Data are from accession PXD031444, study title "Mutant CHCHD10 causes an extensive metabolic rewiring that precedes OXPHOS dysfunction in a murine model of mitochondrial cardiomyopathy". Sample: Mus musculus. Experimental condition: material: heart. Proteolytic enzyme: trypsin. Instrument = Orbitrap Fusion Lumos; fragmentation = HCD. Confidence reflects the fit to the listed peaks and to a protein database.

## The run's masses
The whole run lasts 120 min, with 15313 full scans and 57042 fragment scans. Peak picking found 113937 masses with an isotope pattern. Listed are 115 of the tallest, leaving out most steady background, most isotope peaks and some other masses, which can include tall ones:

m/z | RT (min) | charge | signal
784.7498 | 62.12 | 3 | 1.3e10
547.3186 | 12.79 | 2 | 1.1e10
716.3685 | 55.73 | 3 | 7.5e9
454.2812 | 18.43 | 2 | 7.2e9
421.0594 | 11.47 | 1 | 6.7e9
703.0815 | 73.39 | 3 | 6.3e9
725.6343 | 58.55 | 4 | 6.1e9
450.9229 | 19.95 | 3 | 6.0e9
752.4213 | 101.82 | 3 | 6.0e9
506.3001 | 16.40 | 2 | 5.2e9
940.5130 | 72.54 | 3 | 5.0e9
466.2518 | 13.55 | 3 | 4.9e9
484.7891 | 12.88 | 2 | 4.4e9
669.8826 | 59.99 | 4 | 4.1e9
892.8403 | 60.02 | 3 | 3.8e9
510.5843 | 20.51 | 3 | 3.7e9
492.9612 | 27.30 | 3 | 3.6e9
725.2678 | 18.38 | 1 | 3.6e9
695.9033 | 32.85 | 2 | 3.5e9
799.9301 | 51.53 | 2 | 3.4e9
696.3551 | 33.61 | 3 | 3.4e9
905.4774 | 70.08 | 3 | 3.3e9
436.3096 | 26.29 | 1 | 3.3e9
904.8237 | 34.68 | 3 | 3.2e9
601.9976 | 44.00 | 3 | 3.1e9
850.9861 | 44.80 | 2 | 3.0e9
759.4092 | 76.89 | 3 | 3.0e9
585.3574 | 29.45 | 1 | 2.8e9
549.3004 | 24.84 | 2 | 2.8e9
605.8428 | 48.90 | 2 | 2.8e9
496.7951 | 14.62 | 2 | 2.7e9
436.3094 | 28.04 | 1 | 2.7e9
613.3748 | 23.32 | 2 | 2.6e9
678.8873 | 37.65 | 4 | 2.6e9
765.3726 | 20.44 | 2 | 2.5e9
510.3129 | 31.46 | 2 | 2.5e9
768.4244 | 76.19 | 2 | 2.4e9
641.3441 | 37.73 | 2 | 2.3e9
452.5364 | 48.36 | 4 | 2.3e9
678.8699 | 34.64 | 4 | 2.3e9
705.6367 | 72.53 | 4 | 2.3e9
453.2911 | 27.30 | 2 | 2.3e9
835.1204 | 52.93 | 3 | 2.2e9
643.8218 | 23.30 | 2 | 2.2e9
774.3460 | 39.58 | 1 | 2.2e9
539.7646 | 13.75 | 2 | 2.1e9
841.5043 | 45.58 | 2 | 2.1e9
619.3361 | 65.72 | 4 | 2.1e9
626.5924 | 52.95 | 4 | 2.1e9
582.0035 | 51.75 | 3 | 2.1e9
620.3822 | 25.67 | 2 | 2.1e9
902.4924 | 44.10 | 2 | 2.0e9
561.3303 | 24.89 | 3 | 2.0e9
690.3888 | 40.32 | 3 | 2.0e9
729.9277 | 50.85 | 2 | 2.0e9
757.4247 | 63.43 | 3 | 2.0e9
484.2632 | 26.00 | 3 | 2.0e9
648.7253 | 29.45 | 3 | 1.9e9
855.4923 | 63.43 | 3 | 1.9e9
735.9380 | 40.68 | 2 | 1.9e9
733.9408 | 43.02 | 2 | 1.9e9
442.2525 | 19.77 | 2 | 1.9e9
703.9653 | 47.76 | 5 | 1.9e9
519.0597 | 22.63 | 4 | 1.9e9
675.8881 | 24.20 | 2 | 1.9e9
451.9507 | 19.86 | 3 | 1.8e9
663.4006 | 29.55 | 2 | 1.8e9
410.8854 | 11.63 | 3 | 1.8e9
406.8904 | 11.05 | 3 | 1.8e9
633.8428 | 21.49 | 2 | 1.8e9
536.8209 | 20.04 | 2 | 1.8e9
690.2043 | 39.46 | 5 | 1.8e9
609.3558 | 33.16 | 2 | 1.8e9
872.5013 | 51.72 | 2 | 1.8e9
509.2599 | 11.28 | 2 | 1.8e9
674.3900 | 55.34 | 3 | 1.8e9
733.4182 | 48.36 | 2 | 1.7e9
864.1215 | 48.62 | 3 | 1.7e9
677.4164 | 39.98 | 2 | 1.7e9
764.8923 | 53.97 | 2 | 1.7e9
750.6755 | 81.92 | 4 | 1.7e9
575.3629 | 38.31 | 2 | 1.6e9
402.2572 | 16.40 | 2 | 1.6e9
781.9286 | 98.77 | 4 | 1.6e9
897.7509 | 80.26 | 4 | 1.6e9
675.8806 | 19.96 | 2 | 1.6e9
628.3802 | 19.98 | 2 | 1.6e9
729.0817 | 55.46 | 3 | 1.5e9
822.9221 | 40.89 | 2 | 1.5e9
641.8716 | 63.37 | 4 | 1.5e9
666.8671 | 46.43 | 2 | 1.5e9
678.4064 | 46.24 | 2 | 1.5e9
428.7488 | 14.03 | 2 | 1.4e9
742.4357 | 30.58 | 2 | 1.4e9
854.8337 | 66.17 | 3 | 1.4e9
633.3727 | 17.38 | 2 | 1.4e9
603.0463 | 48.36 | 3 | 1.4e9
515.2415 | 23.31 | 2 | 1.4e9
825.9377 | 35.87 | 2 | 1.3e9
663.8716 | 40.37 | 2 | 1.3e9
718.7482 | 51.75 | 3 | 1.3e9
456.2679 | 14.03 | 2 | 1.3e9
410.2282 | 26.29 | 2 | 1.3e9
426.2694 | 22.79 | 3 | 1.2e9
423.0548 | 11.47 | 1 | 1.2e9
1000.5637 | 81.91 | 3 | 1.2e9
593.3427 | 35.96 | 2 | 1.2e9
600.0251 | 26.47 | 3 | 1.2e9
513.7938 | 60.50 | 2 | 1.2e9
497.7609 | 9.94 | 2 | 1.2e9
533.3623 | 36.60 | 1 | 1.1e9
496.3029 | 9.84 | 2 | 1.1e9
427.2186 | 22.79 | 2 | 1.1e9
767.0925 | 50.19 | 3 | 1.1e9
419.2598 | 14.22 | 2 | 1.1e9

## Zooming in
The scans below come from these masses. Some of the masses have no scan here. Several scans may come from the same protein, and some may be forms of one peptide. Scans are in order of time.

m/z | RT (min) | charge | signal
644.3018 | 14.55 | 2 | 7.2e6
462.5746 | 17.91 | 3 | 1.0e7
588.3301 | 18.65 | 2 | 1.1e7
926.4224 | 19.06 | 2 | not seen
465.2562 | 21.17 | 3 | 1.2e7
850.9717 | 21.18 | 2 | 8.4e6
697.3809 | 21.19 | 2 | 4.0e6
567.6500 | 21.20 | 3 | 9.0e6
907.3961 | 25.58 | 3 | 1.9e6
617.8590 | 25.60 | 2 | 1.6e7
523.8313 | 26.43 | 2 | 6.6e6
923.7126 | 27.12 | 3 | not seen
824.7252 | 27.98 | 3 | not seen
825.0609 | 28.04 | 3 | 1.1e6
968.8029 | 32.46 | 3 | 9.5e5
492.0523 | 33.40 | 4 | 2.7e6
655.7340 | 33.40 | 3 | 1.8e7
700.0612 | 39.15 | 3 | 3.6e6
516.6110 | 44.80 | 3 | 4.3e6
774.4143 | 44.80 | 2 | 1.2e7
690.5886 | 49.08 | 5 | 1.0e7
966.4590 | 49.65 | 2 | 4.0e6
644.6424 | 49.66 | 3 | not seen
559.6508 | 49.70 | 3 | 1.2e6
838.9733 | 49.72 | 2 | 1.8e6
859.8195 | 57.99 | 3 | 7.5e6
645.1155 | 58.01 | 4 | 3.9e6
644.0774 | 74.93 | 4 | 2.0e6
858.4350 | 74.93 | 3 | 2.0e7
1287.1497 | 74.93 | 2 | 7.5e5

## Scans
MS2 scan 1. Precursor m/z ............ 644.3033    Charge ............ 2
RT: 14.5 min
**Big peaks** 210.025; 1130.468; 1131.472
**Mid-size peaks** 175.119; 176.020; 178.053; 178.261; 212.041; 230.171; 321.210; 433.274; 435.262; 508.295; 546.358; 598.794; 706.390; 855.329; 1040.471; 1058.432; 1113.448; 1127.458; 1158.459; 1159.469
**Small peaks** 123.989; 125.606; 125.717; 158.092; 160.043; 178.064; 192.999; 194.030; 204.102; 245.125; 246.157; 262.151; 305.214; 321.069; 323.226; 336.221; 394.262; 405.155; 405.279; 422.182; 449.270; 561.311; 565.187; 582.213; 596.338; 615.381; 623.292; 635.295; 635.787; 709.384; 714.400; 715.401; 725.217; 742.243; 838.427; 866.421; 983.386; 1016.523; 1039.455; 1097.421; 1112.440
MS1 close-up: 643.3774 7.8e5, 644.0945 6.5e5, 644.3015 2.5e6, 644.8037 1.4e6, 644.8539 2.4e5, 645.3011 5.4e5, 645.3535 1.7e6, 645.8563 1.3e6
First choice: [+304.2071]-QIC[+57.0215]C[+57.0215]C[+57.0215]SR
Confidence: 0.99
From: Latent-transforming growth factor beta-binding protein 4 (Ltbp4, Q8K4G1) (or a close relative)
Interpreted peaks: 158.09 -> y1-NH3, 175.12 -> y1, 245.13 -> y2-NH3, 262.15 -> y2, 305.21 -> tag ion, 405.16 -> y3-NH3, 405.28 -> a1, 422.18 -> y3, 433.27 -> b1, 546.36 -> b2, 565.19 -> y4-NH3, 582.21 -> y4, 635.30 -> parent-H2O(2+), 635.79 -> parent-NH3(2+), 706.39 -> b3, 725.22 -> y5-NH3, 742.24 -> y5, 838.43 -> a4, 855.33 -> y6, 866.42 -> b4

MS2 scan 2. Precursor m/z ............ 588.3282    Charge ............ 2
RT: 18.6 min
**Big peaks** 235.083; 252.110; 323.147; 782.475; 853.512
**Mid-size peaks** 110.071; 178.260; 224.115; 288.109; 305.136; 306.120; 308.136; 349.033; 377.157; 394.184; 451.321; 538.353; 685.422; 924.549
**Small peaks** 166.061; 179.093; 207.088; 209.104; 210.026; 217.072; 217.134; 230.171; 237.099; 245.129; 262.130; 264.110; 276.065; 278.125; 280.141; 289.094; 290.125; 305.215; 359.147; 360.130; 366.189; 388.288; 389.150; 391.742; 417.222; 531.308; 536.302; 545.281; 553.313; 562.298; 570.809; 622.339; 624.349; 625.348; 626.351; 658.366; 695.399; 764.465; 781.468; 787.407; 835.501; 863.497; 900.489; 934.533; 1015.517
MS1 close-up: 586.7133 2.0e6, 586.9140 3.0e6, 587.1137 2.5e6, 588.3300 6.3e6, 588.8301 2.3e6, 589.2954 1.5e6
First choice: NHAAPFSK[+304.2071]
Confidence: 0.99
From: Heat shock 70 kDa protein 4 (Hspa4, Q61316) (or a close relative)
Interpreted peaks: 110.07 -> immonium H, 209.10 -> int. HA, 217.13 -> int. PF-CO, 224.12 -> a2, 235.08 -> b2-NH3, 245.13 -> int. PF, 252.11 -> b2, 280.14 -> int. HAA, 305.14 -> b3-H2O, 305.22 -> tag ion, 306.12 -> b3-NH3, 323.15 -> b3, 366.19 -> a4, 377.16 -> b4-NH3, 391.74 -> y4(2+), 394.18 -> b4, 451.32 -> y1, 531.31 -> y7(2+), 538.35 -> y2, 685.42 -> y3, 764.47 -> y4-H2O, 782.48 -> y4, 835.50 -> y5-H2O, 853.51 -> y5, 924.55 -> y6

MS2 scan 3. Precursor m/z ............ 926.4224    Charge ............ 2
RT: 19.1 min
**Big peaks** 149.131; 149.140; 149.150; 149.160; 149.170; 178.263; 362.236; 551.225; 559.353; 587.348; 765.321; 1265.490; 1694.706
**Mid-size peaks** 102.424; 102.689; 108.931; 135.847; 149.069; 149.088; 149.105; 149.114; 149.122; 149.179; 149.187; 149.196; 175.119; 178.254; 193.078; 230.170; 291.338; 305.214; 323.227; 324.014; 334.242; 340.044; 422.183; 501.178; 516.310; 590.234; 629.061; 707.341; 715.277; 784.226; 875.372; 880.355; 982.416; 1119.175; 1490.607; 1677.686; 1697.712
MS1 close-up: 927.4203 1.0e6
First choice: [+304.2071]-GPGAPC[+57.0215]QDVDEC[+57.0215]SR
Confidence: 0.99
From: Latent-transforming growth factor beta-binding protein 4 (Ltbp4, Q8K4G1)
Interpreted peaks: 175.12 -> y1, 305.21 -> tag ion, 334.24 -> a1, 362.24 -> b1, 422.18 -> y3, 501.18 -> int. PC[+57.0215]QD, 516.31 -> b3, 551.23 -> y4, 559.35 -> a4, 587.35 -> b4, 715.28 -> int. PC[+57.0215]QDVD, 765.32 -> y6, 880.36 -> y7, 1265.49 -> y10, 1490.61 -> y13

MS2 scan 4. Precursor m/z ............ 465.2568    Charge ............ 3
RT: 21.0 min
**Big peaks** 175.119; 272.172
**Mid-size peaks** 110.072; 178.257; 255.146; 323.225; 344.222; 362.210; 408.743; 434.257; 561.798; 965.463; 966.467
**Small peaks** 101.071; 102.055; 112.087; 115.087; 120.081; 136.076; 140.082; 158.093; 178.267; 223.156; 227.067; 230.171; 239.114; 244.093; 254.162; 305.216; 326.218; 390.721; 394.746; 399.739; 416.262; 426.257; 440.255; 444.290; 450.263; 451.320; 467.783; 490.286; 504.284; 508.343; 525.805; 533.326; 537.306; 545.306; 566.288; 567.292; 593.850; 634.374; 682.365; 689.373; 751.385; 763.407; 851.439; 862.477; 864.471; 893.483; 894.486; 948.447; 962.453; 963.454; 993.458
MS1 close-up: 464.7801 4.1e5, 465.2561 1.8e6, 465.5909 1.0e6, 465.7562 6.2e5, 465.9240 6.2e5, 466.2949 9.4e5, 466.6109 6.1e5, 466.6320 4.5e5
First choice: [+304.2071]-RFDGVQDPR
Confidence: 0.99
From: Membrane-associated progesterone receptor component 1 (Pgrmc1, O55022)
Interpreted peaks: 101.07 -> immonium Q, 112.09 -> immonium R-NH3, 120.08 -> immonium F, 158.09 -> y1-NH3, 175.12 -> y1, 244.09 -> int. QD, 254.16 -> y2-H2O, 255.15 -> y2-NH3, 272.17 -> y2, 305.22 -> tag ion, 362.21 -> b3(2+), 390.72 -> b4(2+), 440.26 -> b5(2+), 504.28 -> b6(2+), 561.80 -> b7(2+), 763.41 -> b4-NH3, 862.48 -> b5-NH3

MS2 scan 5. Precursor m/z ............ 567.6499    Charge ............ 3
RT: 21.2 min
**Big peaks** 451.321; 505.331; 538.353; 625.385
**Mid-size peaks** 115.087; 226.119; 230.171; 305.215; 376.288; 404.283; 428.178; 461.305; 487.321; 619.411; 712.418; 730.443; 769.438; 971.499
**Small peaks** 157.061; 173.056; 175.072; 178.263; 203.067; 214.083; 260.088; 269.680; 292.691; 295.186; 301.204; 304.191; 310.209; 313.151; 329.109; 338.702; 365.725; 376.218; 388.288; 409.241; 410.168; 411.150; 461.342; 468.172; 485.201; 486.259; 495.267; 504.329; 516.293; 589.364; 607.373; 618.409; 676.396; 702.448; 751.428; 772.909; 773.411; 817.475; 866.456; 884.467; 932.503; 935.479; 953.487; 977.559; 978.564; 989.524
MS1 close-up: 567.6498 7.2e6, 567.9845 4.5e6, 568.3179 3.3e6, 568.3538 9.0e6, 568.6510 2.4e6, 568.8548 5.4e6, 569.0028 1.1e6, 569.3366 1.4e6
First choice: [+304.2071]-VTPQSDGSSSK[+304.2071]
Confidence: 0.99
From: Heat shock 70 kDa protein 4 (Hspa4, Q61316)
Interpreted peaks: 157.06 -> int. SS-H2O, 173.06 -> int. DG, 175.07 -> int. SS, 203.07 -> int. SD, 226.12 -> int. PQ, 260.09 -> int. SDG, 269.68 -> y2(2+), 304.19 -> y3-H2O(2+), 305.22 -> tag ion, 313.15 -> int. PQS, 376.22 -> y5-H2O(2+), 376.29 -> a1, 404.28 -> b1, 428.18 -> int. PQSD, 451.32 -> y1, 485.20 -> int. PQSDG, 487.32 -> b2-H2O, 505.33 -> b2, 538.35 -> y2, 607.37 -> y3-H2O, 625.39 -> y3, 702.45 -> a4, 712.42 -> y4, 730.44 -> b4, 751.43 -> y5-H2O, 769.44 -> y5, 817.48 -> b5, 866.46 -> y6-H2O, 884.47 -> y6, 932.50 -> b6, 953.49 -> y7-H2O, 971.50 -> y7, 989.52 -> b7

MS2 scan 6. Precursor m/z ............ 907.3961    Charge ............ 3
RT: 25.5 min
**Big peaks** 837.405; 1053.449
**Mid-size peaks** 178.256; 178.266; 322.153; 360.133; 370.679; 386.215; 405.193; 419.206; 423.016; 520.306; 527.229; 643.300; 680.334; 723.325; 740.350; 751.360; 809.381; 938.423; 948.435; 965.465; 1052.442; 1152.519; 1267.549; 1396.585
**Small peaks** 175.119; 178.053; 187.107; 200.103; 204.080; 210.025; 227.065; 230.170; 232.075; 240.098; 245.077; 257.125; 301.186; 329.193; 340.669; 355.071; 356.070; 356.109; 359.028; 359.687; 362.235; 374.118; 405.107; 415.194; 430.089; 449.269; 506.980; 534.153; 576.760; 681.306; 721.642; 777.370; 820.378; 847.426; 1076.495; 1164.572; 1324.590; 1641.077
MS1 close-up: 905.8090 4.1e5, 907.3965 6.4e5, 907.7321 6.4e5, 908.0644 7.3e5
First choice: [+304.2071]-GSAC[+57.0215]EEDVDEC[+57.0215]AQQPPPC[+57.0215]GPGR
Confidence: 0.99
From: Latent-transforming growth factor beta-binding protein 4 (Ltbp4, Q8K4G1)
Interpreted peaks: 175.12 -> y1, 200.10 -> int. AQ, 204.08 -> int. AC[+57.0215]-CO, 227.07 -> int. ED-H2O, 232.08 -> int. AC[+57.0215], 245.08 -> int. ED, 257.13 -> int. QQ, 322.15 -> y6(2+), 329.19 -> y3, 356.11 -> int. EED-H2O, 360.13 -> int. C[+57.0215]AQ, 362.24 -> b1, 370.68 -> y7(2+), 374.12 -> int. EED, 386.22 -> y4, 405.11 -> int. DEC[+57.0215], 419.21 -> y8(2+), 449.27 -> b2, 520.31 -> b3, 534.15 -> int. C[+57.0215]EED, 643.30 -> y6, 680.33 -> b4, 723.33 -> y7-NH3, 740.35 -> y7, 809.38 -> b5, 820.38 -> y8-NH3, 837.41 -> y8, 938.42 -> b6, 948.44 -> y9-NH3, 965.47 -> y9, 1053.45 -> b7, 1076.50 -> y10-NH3, 1152.52 -> b8, 1267.55 -> b9, 1324.59 -> y12, 1396.59 -> b10

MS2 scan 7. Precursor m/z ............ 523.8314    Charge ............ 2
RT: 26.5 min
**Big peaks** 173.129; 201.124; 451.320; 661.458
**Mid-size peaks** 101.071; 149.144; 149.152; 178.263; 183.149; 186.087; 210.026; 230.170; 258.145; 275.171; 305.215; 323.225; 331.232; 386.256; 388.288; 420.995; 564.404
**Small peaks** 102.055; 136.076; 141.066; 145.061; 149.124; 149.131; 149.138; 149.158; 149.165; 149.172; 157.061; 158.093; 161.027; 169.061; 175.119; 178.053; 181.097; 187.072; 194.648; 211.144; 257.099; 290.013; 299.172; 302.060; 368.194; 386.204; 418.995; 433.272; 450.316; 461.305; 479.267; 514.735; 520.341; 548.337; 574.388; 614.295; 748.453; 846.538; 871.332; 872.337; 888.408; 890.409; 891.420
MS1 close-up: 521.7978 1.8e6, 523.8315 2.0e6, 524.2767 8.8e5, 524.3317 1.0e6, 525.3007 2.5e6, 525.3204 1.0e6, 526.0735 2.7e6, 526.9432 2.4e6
First choice: SLGQPIK[+304.2071]
Confidence: 0.95
From: Heat shock 70 kDa protein 4 (Hspa4, Q61316)
Interpreted peaks: 101.07 -> immonium Q, 158.09 -> int. GQ-CO, 173.13 -> a2, 183.15 -> int. PI-CO, 186.09 -> int. GQ, 201.12 -> b2, 211.14 -> int. PI, 258.15 -> b3, 299.17 -> int. LGQ, 305.22 -> tag ion, 368.19 -> b4-H2O, 386.20 -> b4, 451.32 -> y1, 564.40 -> y2, 661.46 -> y3, 846.54 -> y5

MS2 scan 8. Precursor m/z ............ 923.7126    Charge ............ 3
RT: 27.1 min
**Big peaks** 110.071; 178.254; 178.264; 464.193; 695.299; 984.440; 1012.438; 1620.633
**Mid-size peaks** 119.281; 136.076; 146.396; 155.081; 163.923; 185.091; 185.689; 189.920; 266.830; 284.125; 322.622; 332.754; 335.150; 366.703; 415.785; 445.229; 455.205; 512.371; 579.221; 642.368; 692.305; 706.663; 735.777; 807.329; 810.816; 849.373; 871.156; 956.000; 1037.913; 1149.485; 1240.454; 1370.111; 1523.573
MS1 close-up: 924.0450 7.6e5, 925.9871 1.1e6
First choice: [+304.2071]-DC[+57.0215]DPGYHPGPEGTC[+57.0215]DDIDEC[+57.0215]R
Confidence: 0.99
From: Latent-transforming growth factor beta-binding protein 4 (Ltbp4, Q8K4G1)
Interpreted peaks: 110.07 -> immonium H, 136.08 -> immonium Y, 155.08 -> int. PG, 284.13 -> int. GPE, 335.15 -> y2, 455.21 -> int. PGYH, 464.19 -> y3, 579.22 -> y4, 692.31 -> y5, 695.30 -> b3, 807.33 -> y6, 810.82 -> y14(2+), 849.37 -> b5, 984.44 -> a6, 1012.44 -> b6, 1037.91 -> y18(2+), 1149.49 -> b7, 1240.45 -> y10, 1523.57 -> y13, 1620.63 -> y14

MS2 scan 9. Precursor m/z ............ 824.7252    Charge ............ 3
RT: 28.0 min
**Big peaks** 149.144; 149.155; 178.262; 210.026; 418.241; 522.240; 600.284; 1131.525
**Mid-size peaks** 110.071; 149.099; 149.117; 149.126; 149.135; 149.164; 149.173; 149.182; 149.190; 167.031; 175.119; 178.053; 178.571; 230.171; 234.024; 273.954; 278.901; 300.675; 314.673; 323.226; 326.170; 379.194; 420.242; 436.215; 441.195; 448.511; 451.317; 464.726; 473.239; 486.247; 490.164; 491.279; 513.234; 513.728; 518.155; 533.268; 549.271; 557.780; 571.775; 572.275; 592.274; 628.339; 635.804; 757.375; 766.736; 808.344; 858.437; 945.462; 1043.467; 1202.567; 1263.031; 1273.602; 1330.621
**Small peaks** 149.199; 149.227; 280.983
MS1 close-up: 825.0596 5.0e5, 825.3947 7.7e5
First choice: [+304.2071]-DAHENGDVGAAGESPLDDTAAR
Confidence: 0.99
From: Golgi-associated PDZ and coiled-coil motif-containing protein (Gopc, Q8BH60)
Interpreted peaks: 110.07 -> immonium H, 175.12 -> y1, 314.67 -> b3(2+), 326.17 -> int. PLD, 379.19 -> b4(2+), 418.24 -> y4, 420.24 -> b1, 436.22 -> b5(2+), 441.20 -> int. PLDD, 464.73 -> b6(2+), 473.24 -> y9(2+), 491.28 -> b2, 513.23 -> b7-H2O(2+), 513.73 -> b7-NH3(2+), 522.24 -> b7(2+), 533.27 -> y5, 571.78 -> b8(2+), 572.28 -> b8(2+) 13C, 600.28 -> b9(2+), 628.34 -> b3, 635.80 -> b10(2+), 757.38 -> b4, 858.44 -> y8, 945.46 -> y9, 1043.47 -> b7, 1131.53 -> y11, 1202.57 -> y12, 1273.60 -> y13, 1330.62 -> y14

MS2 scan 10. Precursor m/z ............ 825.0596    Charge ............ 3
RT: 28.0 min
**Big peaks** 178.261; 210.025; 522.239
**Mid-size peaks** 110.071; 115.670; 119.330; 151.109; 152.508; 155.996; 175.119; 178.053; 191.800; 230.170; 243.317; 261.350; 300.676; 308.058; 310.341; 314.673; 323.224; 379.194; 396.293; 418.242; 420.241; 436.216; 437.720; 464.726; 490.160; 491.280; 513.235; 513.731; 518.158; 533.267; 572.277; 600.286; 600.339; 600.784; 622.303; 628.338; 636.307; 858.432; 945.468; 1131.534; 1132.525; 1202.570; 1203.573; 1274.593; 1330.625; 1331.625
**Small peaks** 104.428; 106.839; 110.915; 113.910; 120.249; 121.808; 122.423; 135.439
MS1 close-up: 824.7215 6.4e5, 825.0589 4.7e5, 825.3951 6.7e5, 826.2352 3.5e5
First choice: [+304.2071]-DAHENGDVGAAGESPLDDTAAR as its M+1 isotope
Confidence: 0.99
From: Golgi-associated PDZ and coiled-coil motif-containing protein (Gopc, Q8BH60)
Interpreted peaks: 110.07 -> immonium H, 175.12 -> y1, 314.67 -> b3(2+), 379.19 -> b4(2+), 418.24 -> y4, 420.24 -> b1, 436.22 -> b5(2+), 464.73 -> b6(2+), 491.28 -> b2, 513.24 -> b7-H2O(2+), 513.73 -> b7-NH3(2+), 522.24 -> b7(2+), 533.27 -> y5, 600.29 -> b9(2+), 600.34 -> a3, 600.78 -> b9(2+) 13C, 628.34 -> b3, 858.43 -> y8, 945.47 -> y9, 1131.53 -> y11, 1202.57 -> y12, 1203.57 -> y12 13C, 1330.63 -> y14, 1331.63 -> y14 13C

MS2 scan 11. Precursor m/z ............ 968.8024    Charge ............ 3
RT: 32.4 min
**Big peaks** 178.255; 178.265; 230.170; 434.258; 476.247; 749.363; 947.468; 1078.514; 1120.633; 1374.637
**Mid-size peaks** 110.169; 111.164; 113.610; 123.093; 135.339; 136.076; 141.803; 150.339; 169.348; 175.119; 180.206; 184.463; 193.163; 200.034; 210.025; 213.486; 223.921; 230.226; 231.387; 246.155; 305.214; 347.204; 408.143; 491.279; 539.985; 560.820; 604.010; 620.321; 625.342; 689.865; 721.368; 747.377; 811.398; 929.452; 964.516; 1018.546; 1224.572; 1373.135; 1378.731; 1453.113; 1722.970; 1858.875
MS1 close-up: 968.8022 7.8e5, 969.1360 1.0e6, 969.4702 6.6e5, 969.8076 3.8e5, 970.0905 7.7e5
First choice: [+304.2071]-EGEEPTVYSDDEEPK[+304.2071]DETAR
Confidence: 0.99
From: Membrane-associated progesterone receptor component 1 (Pgrmc1, O55022)
Interpreted peaks: 136.08 -> immonium Y, 175.12 -> y1, 246.16 -> y2, 305.21 -> tag ion, 347.20 -> y3, 434.26 -> b1, 476.25 -> y4, 491.28 -> b2, 560.82 -> y7(2+), 620.32 -> b3, 625.34 -> y8(2+), 689.87 -> y9(2+), 721.37 -> a4, 747.38 -> y10(2+), 749.36 -> b4, 929.45 -> b6-H2O, 947.47 -> b6, 1078.51 -> y16(2+), 1120.63 -> y7, 1378.73 -> y9, 1858.88 -> y13

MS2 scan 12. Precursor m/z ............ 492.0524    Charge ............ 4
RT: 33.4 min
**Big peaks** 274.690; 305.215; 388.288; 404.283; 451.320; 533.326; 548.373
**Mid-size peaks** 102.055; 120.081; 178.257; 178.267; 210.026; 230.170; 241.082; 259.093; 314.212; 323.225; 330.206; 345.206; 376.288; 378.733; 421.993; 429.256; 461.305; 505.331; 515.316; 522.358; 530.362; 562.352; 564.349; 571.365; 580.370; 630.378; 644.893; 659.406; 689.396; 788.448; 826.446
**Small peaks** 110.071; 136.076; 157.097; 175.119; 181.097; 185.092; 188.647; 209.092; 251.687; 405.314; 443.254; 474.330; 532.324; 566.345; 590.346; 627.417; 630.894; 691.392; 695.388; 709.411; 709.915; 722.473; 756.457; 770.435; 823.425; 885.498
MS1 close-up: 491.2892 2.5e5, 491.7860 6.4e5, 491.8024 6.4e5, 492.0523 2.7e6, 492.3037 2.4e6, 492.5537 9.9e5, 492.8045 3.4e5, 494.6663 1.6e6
First choice: [+304.2071]-VEPPK[+304.2071]EEPK[+304.2071]
Confidence: 0.99
From: Heat shock 70 kDa protein 4 (Hspa4, Q61316)
Interpreted peaks: 102.06 -> immonium E, 241.08 -> int. EE-H2O, 259.09 -> int. EE, 274.69 -> y2(2+), 305.22 -> tag ion, 330.21 -> y3-H2O(2+), 376.29 -> a1, 404.28 -> b1, 451.32 -> y1, 505.33 -> a2, 515.32 -> b2-H2O, 530.36 -> y2-H2O, 533.33 -> b2, 548.37 -> y2, 562.35 -> int. K[+304.2071]E, 571.37 -> b5-H2O(2+), 580.37 -> b5(2+), 627.42 -> int. PPK[+304.2071], 630.38 -> b3, 644.89 -> b6(2+), 659.41 -> y3-H2O, 691.39 -> int. K[+304.2071]EE, 709.41 -> b7(2+), 709.92 -> b7(2+) 13C, 756.46 -> int. EPPK[+304.2071], 788.45 -> y4-H2O, 885.50 -> int. PPK[+304.2071]EE

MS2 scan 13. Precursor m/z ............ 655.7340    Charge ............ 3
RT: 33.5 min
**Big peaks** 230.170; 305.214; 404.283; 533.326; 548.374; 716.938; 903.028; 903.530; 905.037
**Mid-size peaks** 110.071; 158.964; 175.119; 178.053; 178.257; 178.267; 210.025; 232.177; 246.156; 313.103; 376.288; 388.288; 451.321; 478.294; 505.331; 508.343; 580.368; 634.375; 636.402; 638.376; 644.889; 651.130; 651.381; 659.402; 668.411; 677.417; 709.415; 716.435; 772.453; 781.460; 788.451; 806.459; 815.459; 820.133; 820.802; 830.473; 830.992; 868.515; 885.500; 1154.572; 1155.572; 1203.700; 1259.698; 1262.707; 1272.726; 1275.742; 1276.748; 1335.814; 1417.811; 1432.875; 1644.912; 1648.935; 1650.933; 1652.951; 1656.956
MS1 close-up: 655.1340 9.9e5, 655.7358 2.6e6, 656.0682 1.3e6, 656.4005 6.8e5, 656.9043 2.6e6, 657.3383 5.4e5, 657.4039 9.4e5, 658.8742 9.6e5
Same neutral mass as scan 12, in a different charge state and at about the same time. The peaks in common include scan 12's b1, b2, b5(2+), b6(2+), b7(2+), y1 and y2.
First choice: [+304.2071]-VEPPK[+304.2071]EEPK[+304.2071]
Confidence: 0.99
From: Heat shock 70 kDa protein 4 (Hspa4, Q61316)
Interpreted peaks: 305.21 -> tag ion, 376.29 -> a1, 404.28 -> b1, 451.32 -> y1, 478.29 -> y7(3+), 505.33 -> a2, 533.33 -> b2, 548.37 -> y2, 580.37 -> b5(2+), 644.89 -> b6(2+), 659.40 -> y3-H2O, 668.41 -> y6(2+), 677.42 -> y3, 709.42 -> b7(2+), 716.94 -> y7(2+), 772.45 -> y8-H2O(2+), 781.46 -> y8(2+), 788.45 -> y4-H2O, 806.46 -> y4, 885.50 -> int. PPK[+304.2071]EE, 1335.81 -> y6, 1417.81 -> b7, 1432.88 -> y7

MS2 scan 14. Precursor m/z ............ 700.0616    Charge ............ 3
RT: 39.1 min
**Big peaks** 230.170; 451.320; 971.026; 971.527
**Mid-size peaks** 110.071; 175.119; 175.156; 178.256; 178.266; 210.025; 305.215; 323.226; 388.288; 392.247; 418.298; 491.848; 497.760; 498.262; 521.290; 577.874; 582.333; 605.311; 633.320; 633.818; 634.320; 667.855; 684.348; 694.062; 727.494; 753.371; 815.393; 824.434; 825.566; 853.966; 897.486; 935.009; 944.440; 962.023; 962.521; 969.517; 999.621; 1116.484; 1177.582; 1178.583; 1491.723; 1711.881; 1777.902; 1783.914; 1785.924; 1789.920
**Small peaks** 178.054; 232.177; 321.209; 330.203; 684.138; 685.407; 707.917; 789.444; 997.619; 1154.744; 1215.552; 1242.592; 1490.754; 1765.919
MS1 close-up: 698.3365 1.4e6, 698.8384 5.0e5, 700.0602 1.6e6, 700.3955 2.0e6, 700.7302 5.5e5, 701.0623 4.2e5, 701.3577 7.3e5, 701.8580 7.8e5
First choice: [+304.2071]-SEYMEGDVK[+304.2071]K[+304.2071]
Confidence: 0.99
From: Aminopeptidase N (Anpep, P97449)
Interpreted peaks: 305.22 -> tag ion, 392.25 -> b1, 451.32 -> y1, 491.85 -> y3(2+), 521.29 -> b2, 577.87 -> y5(2+), 684.35 -> b3, 694.06 -> parent-H2O(3+), 707.92 -> y7(2+), 789.44 -> y8(2+), 815.39 -> b4, 824.43 -> b9(2+), 853.97 -> y9(2+), 944.44 -> b5, 1116.48 -> b7, 1154.74 -> y5, 1215.55 -> b8

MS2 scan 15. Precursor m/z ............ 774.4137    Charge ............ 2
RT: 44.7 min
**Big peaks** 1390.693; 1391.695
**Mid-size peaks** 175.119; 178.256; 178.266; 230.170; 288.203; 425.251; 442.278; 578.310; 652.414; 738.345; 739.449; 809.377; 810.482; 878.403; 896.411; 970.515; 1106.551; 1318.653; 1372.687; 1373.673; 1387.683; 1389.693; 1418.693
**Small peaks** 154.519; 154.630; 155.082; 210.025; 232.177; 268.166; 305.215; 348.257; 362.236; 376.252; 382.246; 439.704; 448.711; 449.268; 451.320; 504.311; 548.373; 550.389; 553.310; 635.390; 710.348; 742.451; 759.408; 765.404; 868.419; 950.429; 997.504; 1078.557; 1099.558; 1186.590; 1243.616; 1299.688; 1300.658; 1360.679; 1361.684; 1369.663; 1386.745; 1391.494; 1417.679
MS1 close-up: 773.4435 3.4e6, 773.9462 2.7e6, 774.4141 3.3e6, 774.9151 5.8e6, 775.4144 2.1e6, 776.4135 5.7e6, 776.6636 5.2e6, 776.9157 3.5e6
First choice: [+304.2071]-GSEC[+57.0215]ASPLPGLR
Confidence: 0.99
From: Latent-transforming growth factor beta-binding protein 4 (Ltbp4, Q8K4G1)
Interpreted peaks: 175.12 -> y1, 268.17 -> int. LPG, 288.20 -> y2, 305.22 -> tag ion, 362.24 -> b1, 425.25 -> y4-NH3, 442.28 -> y4, 449.27 -> b2, 578.31 -> b3, 635.39 -> y6-NH3, 652.41 -> y6, 710.35 -> a4, 738.35 -> b4, 739.45 -> y7, 765.40 -> parent-H2O(2+), 809.38 -> b5, 810.48 -> y8, 868.42 -> a6, 878.40 -> b6-H2O, 896.41 -> b6, 970.52 -> y9, 1078.56 -> a8, 1099.56 -> y10, 1106.55 -> b8, 1186.59 -> y11

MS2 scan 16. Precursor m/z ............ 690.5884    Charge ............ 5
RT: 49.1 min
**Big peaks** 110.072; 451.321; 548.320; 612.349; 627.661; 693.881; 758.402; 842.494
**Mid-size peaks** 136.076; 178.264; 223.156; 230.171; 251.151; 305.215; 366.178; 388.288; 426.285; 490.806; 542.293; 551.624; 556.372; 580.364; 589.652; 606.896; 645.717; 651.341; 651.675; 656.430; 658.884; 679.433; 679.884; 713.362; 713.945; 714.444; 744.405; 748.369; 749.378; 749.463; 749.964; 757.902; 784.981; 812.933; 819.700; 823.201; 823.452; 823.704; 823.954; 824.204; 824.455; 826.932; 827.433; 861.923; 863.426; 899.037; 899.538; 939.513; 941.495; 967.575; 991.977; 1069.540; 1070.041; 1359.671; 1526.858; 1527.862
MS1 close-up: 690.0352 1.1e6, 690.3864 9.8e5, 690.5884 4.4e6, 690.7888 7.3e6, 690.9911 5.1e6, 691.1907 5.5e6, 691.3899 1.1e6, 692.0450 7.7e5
First choice: [+304.2071]-NK[+304.2071]EDQYEHLDAADVTK[+304.2071]VEK[+304.2071]
Confidence: 0.99
From: Heat shock 70 kDa protein 4 (Hspa4, Q61316)
Interpreted peaks: 110.07 -> immonium H, 136.08 -> immonium Y, 223.16 -> int. HL-CO, 251.15 -> int. HL, 305.22 -> tag ion, 366.18 -> int. HLD, 426.29 -> b2(2+), 451.32 -> y1, 490.81 -> b3(2+), 548.32 -> b4(2+), 551.62 -> b8(3+), 556.37 -> y4(2+), 580.36 -> y2, 606.90 -> y5(2+), 612.35 -> b5(2+), 627.66 -> b10(3+), 651.34 -> b11(3+), 651.68 -> b11(3+) 13C, 656.43 -> y6(2+), 679.43 -> y3, 693.88 -> b6(2+), 713.36 -> b13(3+), 713.95 -> y7(2+), 714.44 -> y7(2+) 13C, 749.46 -> y8(2+), 749.96 -> y8(2+) 13C, 758.40 -> b7(2+), 784.98 -> y9(2+), 826.93 -> b8(2+), 827.43 -> b8(2+) 13C, 842.49 -> y10(2+), 899.04 -> y11(2+), 899.54 -> y11(2+) 13C, 967.58 -> y12(2+), 1069.54 -> b13(2+), 1070.04 -> b13(2+) 13C

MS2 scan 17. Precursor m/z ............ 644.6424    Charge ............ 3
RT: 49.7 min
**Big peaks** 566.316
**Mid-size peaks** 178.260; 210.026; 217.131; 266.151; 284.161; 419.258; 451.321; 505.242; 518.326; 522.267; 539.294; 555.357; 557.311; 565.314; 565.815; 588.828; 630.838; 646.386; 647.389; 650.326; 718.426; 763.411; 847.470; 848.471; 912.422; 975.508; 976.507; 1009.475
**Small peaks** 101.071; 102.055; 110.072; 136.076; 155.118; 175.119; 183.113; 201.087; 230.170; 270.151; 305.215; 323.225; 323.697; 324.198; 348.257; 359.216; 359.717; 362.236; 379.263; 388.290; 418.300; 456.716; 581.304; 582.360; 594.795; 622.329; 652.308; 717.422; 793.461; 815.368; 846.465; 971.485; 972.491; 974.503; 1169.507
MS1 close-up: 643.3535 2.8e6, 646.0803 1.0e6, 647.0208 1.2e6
First choice: [+304.2071]-GC[+57.0215]QLC[+57.0215]PPYGSEGFR
Confidence: 0.99
From: Latent-transforming growth factor beta-binding protein 4 (Ltbp4, Q8K4G1)
Interpreted peaks: 101.07 -> immonium Q, 102.06 -> immonium E, 136.08 -> immonium Y, 175.12 -> y1, 305.22 -> tag ion, 362.24 -> b1, 456.72 -> y8(2+), 505.24 -> y9(2+), 522.27 -> b2, 622.33 -> a3, 650.33 -> b3, 652.31 -> y6, 763.41 -> b4, 815.37 -> y7, 912.42 -> y8, 1009.48 -> y9, 1169.51 -> y10

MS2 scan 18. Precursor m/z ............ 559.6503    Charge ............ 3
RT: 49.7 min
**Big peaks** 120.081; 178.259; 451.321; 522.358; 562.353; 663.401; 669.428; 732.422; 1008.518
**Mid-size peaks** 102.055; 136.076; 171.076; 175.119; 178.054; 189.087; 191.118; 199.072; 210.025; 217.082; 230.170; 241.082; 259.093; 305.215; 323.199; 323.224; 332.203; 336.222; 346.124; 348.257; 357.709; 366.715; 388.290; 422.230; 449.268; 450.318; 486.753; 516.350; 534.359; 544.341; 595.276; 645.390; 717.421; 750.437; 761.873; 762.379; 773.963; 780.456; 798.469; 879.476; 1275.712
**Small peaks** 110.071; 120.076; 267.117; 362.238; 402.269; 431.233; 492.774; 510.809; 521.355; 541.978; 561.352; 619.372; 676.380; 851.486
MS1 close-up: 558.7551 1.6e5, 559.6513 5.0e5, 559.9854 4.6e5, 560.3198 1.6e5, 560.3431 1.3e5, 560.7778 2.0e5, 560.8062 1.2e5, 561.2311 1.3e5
First choice: [+304.2071]-GSLTSEEFAK[+304.2071]
Confidence: 0.99
From: Vacuolar protein-sorting-associated protein 36 (Vps36, Q91XD6)
Interpreted peaks: 102.06 -> immonium E, 120.08 -> immonium F, 171.08 -> int. TS-H2O, 189.09 -> int. TS, 199.07 -> int. SE-H2O, 217.08 -> int. SE, 241.08 -> int. EE-H2O, 259.09 -> int. EE, 305.22 -> tag ion, 346.12 -> int. SEE, 362.24 -> b1, 449.27 -> b2, 451.32 -> y1, 522.36 -> y2, 534.36 -> a3, 544.34 -> b3-H2O, 562.35 -> b3, 645.39 -> b4-H2O, 663.40 -> b4, 669.43 -> y3, 732.42 -> b5-H2O, 750.44 -> b5, 780.46 -> y4-H2O, 798.47 -> y4, 851.49 -> a6, 879.48 -> b6, 1008.52 -> b7

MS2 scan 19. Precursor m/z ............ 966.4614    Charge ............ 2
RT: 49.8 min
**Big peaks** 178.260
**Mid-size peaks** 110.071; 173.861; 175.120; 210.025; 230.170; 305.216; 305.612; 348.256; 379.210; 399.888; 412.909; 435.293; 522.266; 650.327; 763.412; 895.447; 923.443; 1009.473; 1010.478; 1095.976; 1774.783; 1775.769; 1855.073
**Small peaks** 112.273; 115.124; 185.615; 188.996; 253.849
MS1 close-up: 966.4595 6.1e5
Same neutral mass as scan 17, at another charge and at about the same time. Recurring here: that scan's b2, b3, b4, y1 and y9.
First choice: [+304.2071]-GC[+57.0215]QLC[+57.0215]PPYGSEGFR
Confidence: 0.90
From: Latent-transforming growth factor beta-binding protein 4 (Ltbp4, Q8K4G1)
Interpreted peaks: 175.12 -> y1, 305.22 -> tag ion, 379.21 -> y3, 522.27 -> b2, 650.33 -> b3, 763.41 -> b4, 895.45 -> a5, 923.44 -> b5, 1009.47 -> y9

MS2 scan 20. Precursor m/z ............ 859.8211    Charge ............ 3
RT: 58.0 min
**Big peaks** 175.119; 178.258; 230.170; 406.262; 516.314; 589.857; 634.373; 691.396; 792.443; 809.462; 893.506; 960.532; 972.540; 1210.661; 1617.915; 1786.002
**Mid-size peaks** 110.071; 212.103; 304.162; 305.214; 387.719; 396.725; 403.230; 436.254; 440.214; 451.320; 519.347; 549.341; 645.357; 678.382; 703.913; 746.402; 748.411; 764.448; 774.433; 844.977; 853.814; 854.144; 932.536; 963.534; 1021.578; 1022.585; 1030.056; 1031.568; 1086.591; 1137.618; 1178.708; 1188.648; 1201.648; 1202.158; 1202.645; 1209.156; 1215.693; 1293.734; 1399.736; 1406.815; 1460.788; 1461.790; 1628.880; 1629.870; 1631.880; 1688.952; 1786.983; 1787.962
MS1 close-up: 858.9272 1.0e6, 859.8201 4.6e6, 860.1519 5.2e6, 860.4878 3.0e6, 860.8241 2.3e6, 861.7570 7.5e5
First choice: [+304.2071]-TLDGTPAPNIDK[+304.2071]TELVER
Confidence: 0.99
From: Aminopeptidase N (Anpep, P97449)
Interpreted peaks: 175.12 -> y1, 212.10 -> int. PN, 304.16 -> y2, 305.21 -> tag ion, 403.23 -> y3, 406.26 -> b1, 440.21 -> int. PNID, 516.31 -> y4, 519.35 -> b2, 589.86 -> y7(2+), 634.37 -> b3, 645.36 -> y5, 691.40 -> b4, 703.91 -> y9(2+), 746.40 -> y6, 764.45 -> a5, 774.43 -> b5-H2O, 792.44 -> b5, 809.46 -> y11(2+), 844.98 -> y12(2+), 853.81 -> parent-H2O(3+), 854.14 -> parent-NH3(3+), 893.51 -> y13(2+), 932.54 -> a7, 960.53 -> b7, 963.53 -> y15-H2O(2+), 972.54 -> y15(2+), 1030.06 -> y16(2+), 1031.57 -> b14(2+), 1086.59 -> y17(2+), 1178.71 -> y7, 1202.16 -> b17(2+), 1293.73 -> y8, 1399.74 -> b11, 1406.82 -> y9, 1617.92 -> y11, 1688.95 -> y12, 1786.00 -> y13

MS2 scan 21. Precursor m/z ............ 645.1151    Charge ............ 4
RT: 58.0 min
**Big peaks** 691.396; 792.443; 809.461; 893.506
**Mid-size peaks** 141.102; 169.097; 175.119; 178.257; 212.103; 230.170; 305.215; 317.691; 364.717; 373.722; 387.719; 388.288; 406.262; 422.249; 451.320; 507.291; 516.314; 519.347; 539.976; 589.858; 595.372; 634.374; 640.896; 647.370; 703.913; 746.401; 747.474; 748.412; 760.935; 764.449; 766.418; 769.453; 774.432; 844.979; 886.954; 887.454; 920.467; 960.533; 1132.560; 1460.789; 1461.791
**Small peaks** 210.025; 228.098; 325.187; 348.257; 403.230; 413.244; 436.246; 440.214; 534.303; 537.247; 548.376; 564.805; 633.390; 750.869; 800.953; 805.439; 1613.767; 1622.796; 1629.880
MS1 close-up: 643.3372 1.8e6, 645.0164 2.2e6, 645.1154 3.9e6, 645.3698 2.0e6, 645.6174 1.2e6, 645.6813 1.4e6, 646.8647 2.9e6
Same neutral mass as scan 20, in a different charge state and at about the same time. The peaks in common include that scan's y3, y4, y6, y7(2+), y9(2+), y11(2+), y12(2+) and y13(2+).
First choice: [+304.2071]-TLDGTPAPNIDK[+304.2071]TELVER
Confidence: 0.99
From: Aminopeptidase N (Anpep, P97449)
Interpreted peaks: 141.10 -> int. PA-CO, 169.10 -> int. PA, 175.12 -> y1, 212.10 -> int. PN, 305.22 -> tag ion, 325.19 -> int. PNI, 403.23 -> y3, 406.26 -> b1, 440.21 -> int. PNID, 516.31 -> y4, 519.35 -> b2, 539.98 -> y11(3+), 589.86 -> y7(2+), 634.37 -> b3, 647.37 -> y8(2+), 691.40 -> b4, 703.91 -> y9(2+), 746.40 -> y6, 760.94 -> y10(2+), 764.45 -> a5, 774.43 -> b5-H2O, 792.44 -> b5, 800.95 -> y11-NH3(2+), 809.46 -> y11(2+), 844.98 -> y12(2+), 893.51 -> y13(2+), 960.53 -> b7

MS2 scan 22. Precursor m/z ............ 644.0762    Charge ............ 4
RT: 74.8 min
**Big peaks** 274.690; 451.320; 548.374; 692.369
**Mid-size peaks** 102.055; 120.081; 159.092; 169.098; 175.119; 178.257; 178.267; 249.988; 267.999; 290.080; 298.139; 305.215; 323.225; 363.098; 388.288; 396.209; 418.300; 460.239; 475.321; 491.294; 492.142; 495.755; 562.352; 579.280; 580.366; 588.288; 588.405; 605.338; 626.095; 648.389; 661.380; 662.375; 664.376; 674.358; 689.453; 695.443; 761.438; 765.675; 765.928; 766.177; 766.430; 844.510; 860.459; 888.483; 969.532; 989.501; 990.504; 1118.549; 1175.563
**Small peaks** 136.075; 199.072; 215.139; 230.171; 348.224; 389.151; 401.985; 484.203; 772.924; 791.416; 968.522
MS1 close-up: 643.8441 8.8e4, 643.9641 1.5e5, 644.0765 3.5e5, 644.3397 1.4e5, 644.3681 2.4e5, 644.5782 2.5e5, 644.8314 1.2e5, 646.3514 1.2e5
First choice: [+304.2071]-WNSPAEEGLSDC[+57.0215]EVFPK[+304.2071]
Confidence: 0.99
From: Heat shock 70 kDa protein 4 (Hspa4, Q61316)
Interpreted peaks: 102.06 -> immonium E, 120.08 -> immonium F, 159.09 -> immonium W, 169.10 -> int. PA, 274.69 -> y2(2+), 290.08 -> int. C[+57.0215]E, 298.14 -> int. PAE, 305.22 -> tag ion, 348.22 -> y3(2+), 363.10 -> int. SDC[+57.0215], 389.15 -> int. C[+57.0215]EV, 451.32 -> y1, 484.20 -> int. PAEEG, 491.29 -> b1, 492.14 -> int. SDC[+57.0215]E, 548.37 -> y2, 605.34 -> b2, 664.38 -> a3, 674.36 -> b3-H2O, 692.37 -> b3, 695.44 -> y3, 860.46 -> b5, 989.50 -> b6, 1118.55 -> b7, 1175.56 -> b8

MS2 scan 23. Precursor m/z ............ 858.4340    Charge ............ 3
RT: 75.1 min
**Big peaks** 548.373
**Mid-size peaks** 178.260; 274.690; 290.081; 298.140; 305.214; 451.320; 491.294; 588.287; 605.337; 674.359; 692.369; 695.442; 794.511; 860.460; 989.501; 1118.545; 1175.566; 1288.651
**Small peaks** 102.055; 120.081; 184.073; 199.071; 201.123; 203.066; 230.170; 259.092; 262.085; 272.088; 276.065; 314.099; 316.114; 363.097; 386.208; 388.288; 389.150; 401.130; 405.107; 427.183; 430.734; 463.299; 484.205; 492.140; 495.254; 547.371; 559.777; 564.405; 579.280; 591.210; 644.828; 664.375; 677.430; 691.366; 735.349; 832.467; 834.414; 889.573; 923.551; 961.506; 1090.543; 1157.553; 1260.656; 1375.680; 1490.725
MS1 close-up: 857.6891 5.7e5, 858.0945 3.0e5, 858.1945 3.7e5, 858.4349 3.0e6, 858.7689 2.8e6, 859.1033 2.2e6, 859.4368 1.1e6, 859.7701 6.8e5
The same neutral mass as scan 22, in a different charge state and at about the same time. Shared peaks include scan 22's b5, b6, b7, b8, y1, y2, y2(2+) and y3.
First choice: [+304.2071]-WNSPAEEGLSDC[+57.0215]EVFPK[+304.2071]
Confidence: 0.99
From: Heat shock 70 kDa protein 4 (Hspa4, Q61316)
Interpreted peaks: 102.06 -> immonium E, 120.08 -> immonium F, 201.12 -> int. LS, 203.07 -> int. SD, 259.09 -> int. EE, 262.09 -> int. C[+57.0215]E-CO, 274.69 -> y2(2+), 276.07 -> int. DC[+57.0215], 290.08 -> int. C[+57.0215]E, 298.14 -> int. PAE, 305.21 -> tag ion, 316.11 -> int. EEG, 363.10 -> int. SDC[+57.0215], 389.15 -> int. C[+57.0215]EV, 405.11 -> int. DC[+57.0215]E, 427.18 -> int. PAEE, 451.32 -> y1, 463.30 -> a1, 484.21 -> int. PAEEG, 491.29 -> b1, 492.14 -> int. SDC[+57.0215]E, 548.37 -> y2, 605.34 -> b2, 664.38 -> a3, 674.36 -> b3-H2O, 677.43 -> y3-H2O, 692.37 -> b3, 695.44 -> y3, 794.51 -> y4, 832.47 -> a5, 860.46 -> b5, 923.55 -> y5, 961.51 -> a6, 989.50 -> b6, 1090.54 -> a7, 1118.55 -> b7, 1157.55 -> b8-H2O, 1175.57 -> b8, 1260.66 -> a9, 1288.65 -> b9, 1375.68 -> b10

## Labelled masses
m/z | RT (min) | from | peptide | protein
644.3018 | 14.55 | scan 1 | [+304.2071]-QIC[+57.0215]C[+57.0215]C[+57.0215]SR | Ltbp4 (or a close relative)
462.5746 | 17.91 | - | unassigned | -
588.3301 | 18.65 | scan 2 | NHAAPFSK[+304.2071] | Hspa4 (or a close relative)
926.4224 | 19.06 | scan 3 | [+304.2071]-GPGAPC[+57.0215]QDVDEC[+57.0215]SR | Ltbp4
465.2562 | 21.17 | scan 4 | [+304.2071]-RFDGVQDPR | Pgrmc1
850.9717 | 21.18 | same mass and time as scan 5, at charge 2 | [+304.2071]-VTPQSDGSSSK[+304.2071] | Hspa4
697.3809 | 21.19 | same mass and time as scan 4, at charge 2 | [+304.2071]-RFDGVQDPR | Pgrmc1
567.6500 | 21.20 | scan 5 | [+304.2071]-VTPQSDGSSSK[+304.2071] | Hspa4
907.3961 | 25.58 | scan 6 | [+304.2071]-GSAC[+57.0215]EEDVDEC[+57.0215]AQQPPPC[+57.0215]GPGR | Ltbp4
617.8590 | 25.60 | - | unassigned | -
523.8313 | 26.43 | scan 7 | SLGQPIK[+304.2071] | Hspa4
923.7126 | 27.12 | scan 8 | [+304.2071]-DC[+57.0215]DPGYHPGPEGTC[+57.0215]DDIDEC[+57.0215]R | Ltbp4
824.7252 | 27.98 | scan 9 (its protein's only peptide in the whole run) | [+304.2071]-DAHENGDVGAAGESPLDDTAAR | Gopc (rests on one peptide)
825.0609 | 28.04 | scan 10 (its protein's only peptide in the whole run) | [+304.2071]-DAHENGDVGAAGESPLDDTAAR as its M+1 isotope | Gopc (rests on one peptide)
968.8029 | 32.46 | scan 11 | [+304.2071]-EGEEPTVYSDDEEPK[+304.2071]DETAR | Pgrmc1
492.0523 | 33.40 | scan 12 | [+304.2071]-VEPPK[+304.2071]EEPK[+304.2071] | Hspa4
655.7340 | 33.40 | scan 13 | [+304.2071]-VEPPK[+304.2071]EEPK[+304.2071] | Hspa4
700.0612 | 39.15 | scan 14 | [+304.2071]-SEYMEGDVK[+304.2071]K[+304.2071] | Anpep
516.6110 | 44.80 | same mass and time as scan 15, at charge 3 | [+304.2071]-GSEC[+57.0215]ASPLPGLR | Ltbp4
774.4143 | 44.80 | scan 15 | [+304.2071]-GSEC[+57.0215]ASPLPGLR | Ltbp4
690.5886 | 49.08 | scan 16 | [+304.2071]-NK[+304.2071]EDQYEHLDAADVTK[+304.2071]VEK[+304.2071] | Hspa4
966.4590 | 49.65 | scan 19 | [+304.2071]-GC[+57.0215]QLC[+57.0215]PPYGSEGFR | Ltbp4
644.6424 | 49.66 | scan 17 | [+304.2071]-GC[+57.0215]QLC[+57.0215]PPYGSEGFR | Ltbp4
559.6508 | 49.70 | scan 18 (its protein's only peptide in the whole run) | [+304.2071]-GSLTSEEFAK[+304.2071] | Vps36 (rests on one peptide)
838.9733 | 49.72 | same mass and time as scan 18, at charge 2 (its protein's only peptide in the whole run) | [+304.2071]-GSLTSEEFAK[+304.2071] | Vps36 (rests on one peptide)
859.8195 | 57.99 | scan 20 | [+304.2071]-TLDGTPAPNIDK[+304.2071]TELVER | Anpep
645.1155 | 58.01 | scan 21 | [+304.2071]-TLDGTPAPNIDK[+304.2071]TELVER | Anpep
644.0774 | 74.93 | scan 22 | [+304.2071]-WNSPAEEGLSDC[+57.0215]EVFPK[+304.2071] | Hspa4
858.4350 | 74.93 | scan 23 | [+304.2071]-WNSPAEEGLSDC[+57.0215]EVFPK[+304.2071] | Hspa4
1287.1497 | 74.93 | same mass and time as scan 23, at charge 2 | [+304.2071]-WNSPAEEGLSDC[+57.0215]EVFPK[+304.2071] | Hspa4

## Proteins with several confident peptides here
- Scans 1, 3, 6, 8, 15, 17 and 19: 6 peptides of Latent-transforming growth factor beta-binding protein 4 (Ltbp4, Q8K4G1). These scans cover residues 294-305, 428-434, 442-455, 747-768, 788-801 and 1032-1052 of its 1666 residues. 1 of the peptides could also come from a close relative.
- Scans 2, 5, 7, 12, 13, 16, 22 and 23: 6 peptides of Heat shock 70 kDa protein 4 (Hspa4, Q61316). These scans cover residues 406-430, 467-477, 681-687, 719-737 and 791-799 of its 841 residues. 1 of the peptides could also come from a close relative.
- Scans 4 and 11: 2 peptides of Membrane-associated progesterone receptor component 1 (Pgrmc1, O55022). These scans cover residues 80-88 and 173-192 of its 195 residues.
- Scans 14, 20 and 21: 2 peptides of Aminopeptidase N (Anpep, P97449). These scans cover residues 141-158 and 196-205 of its 966 residues.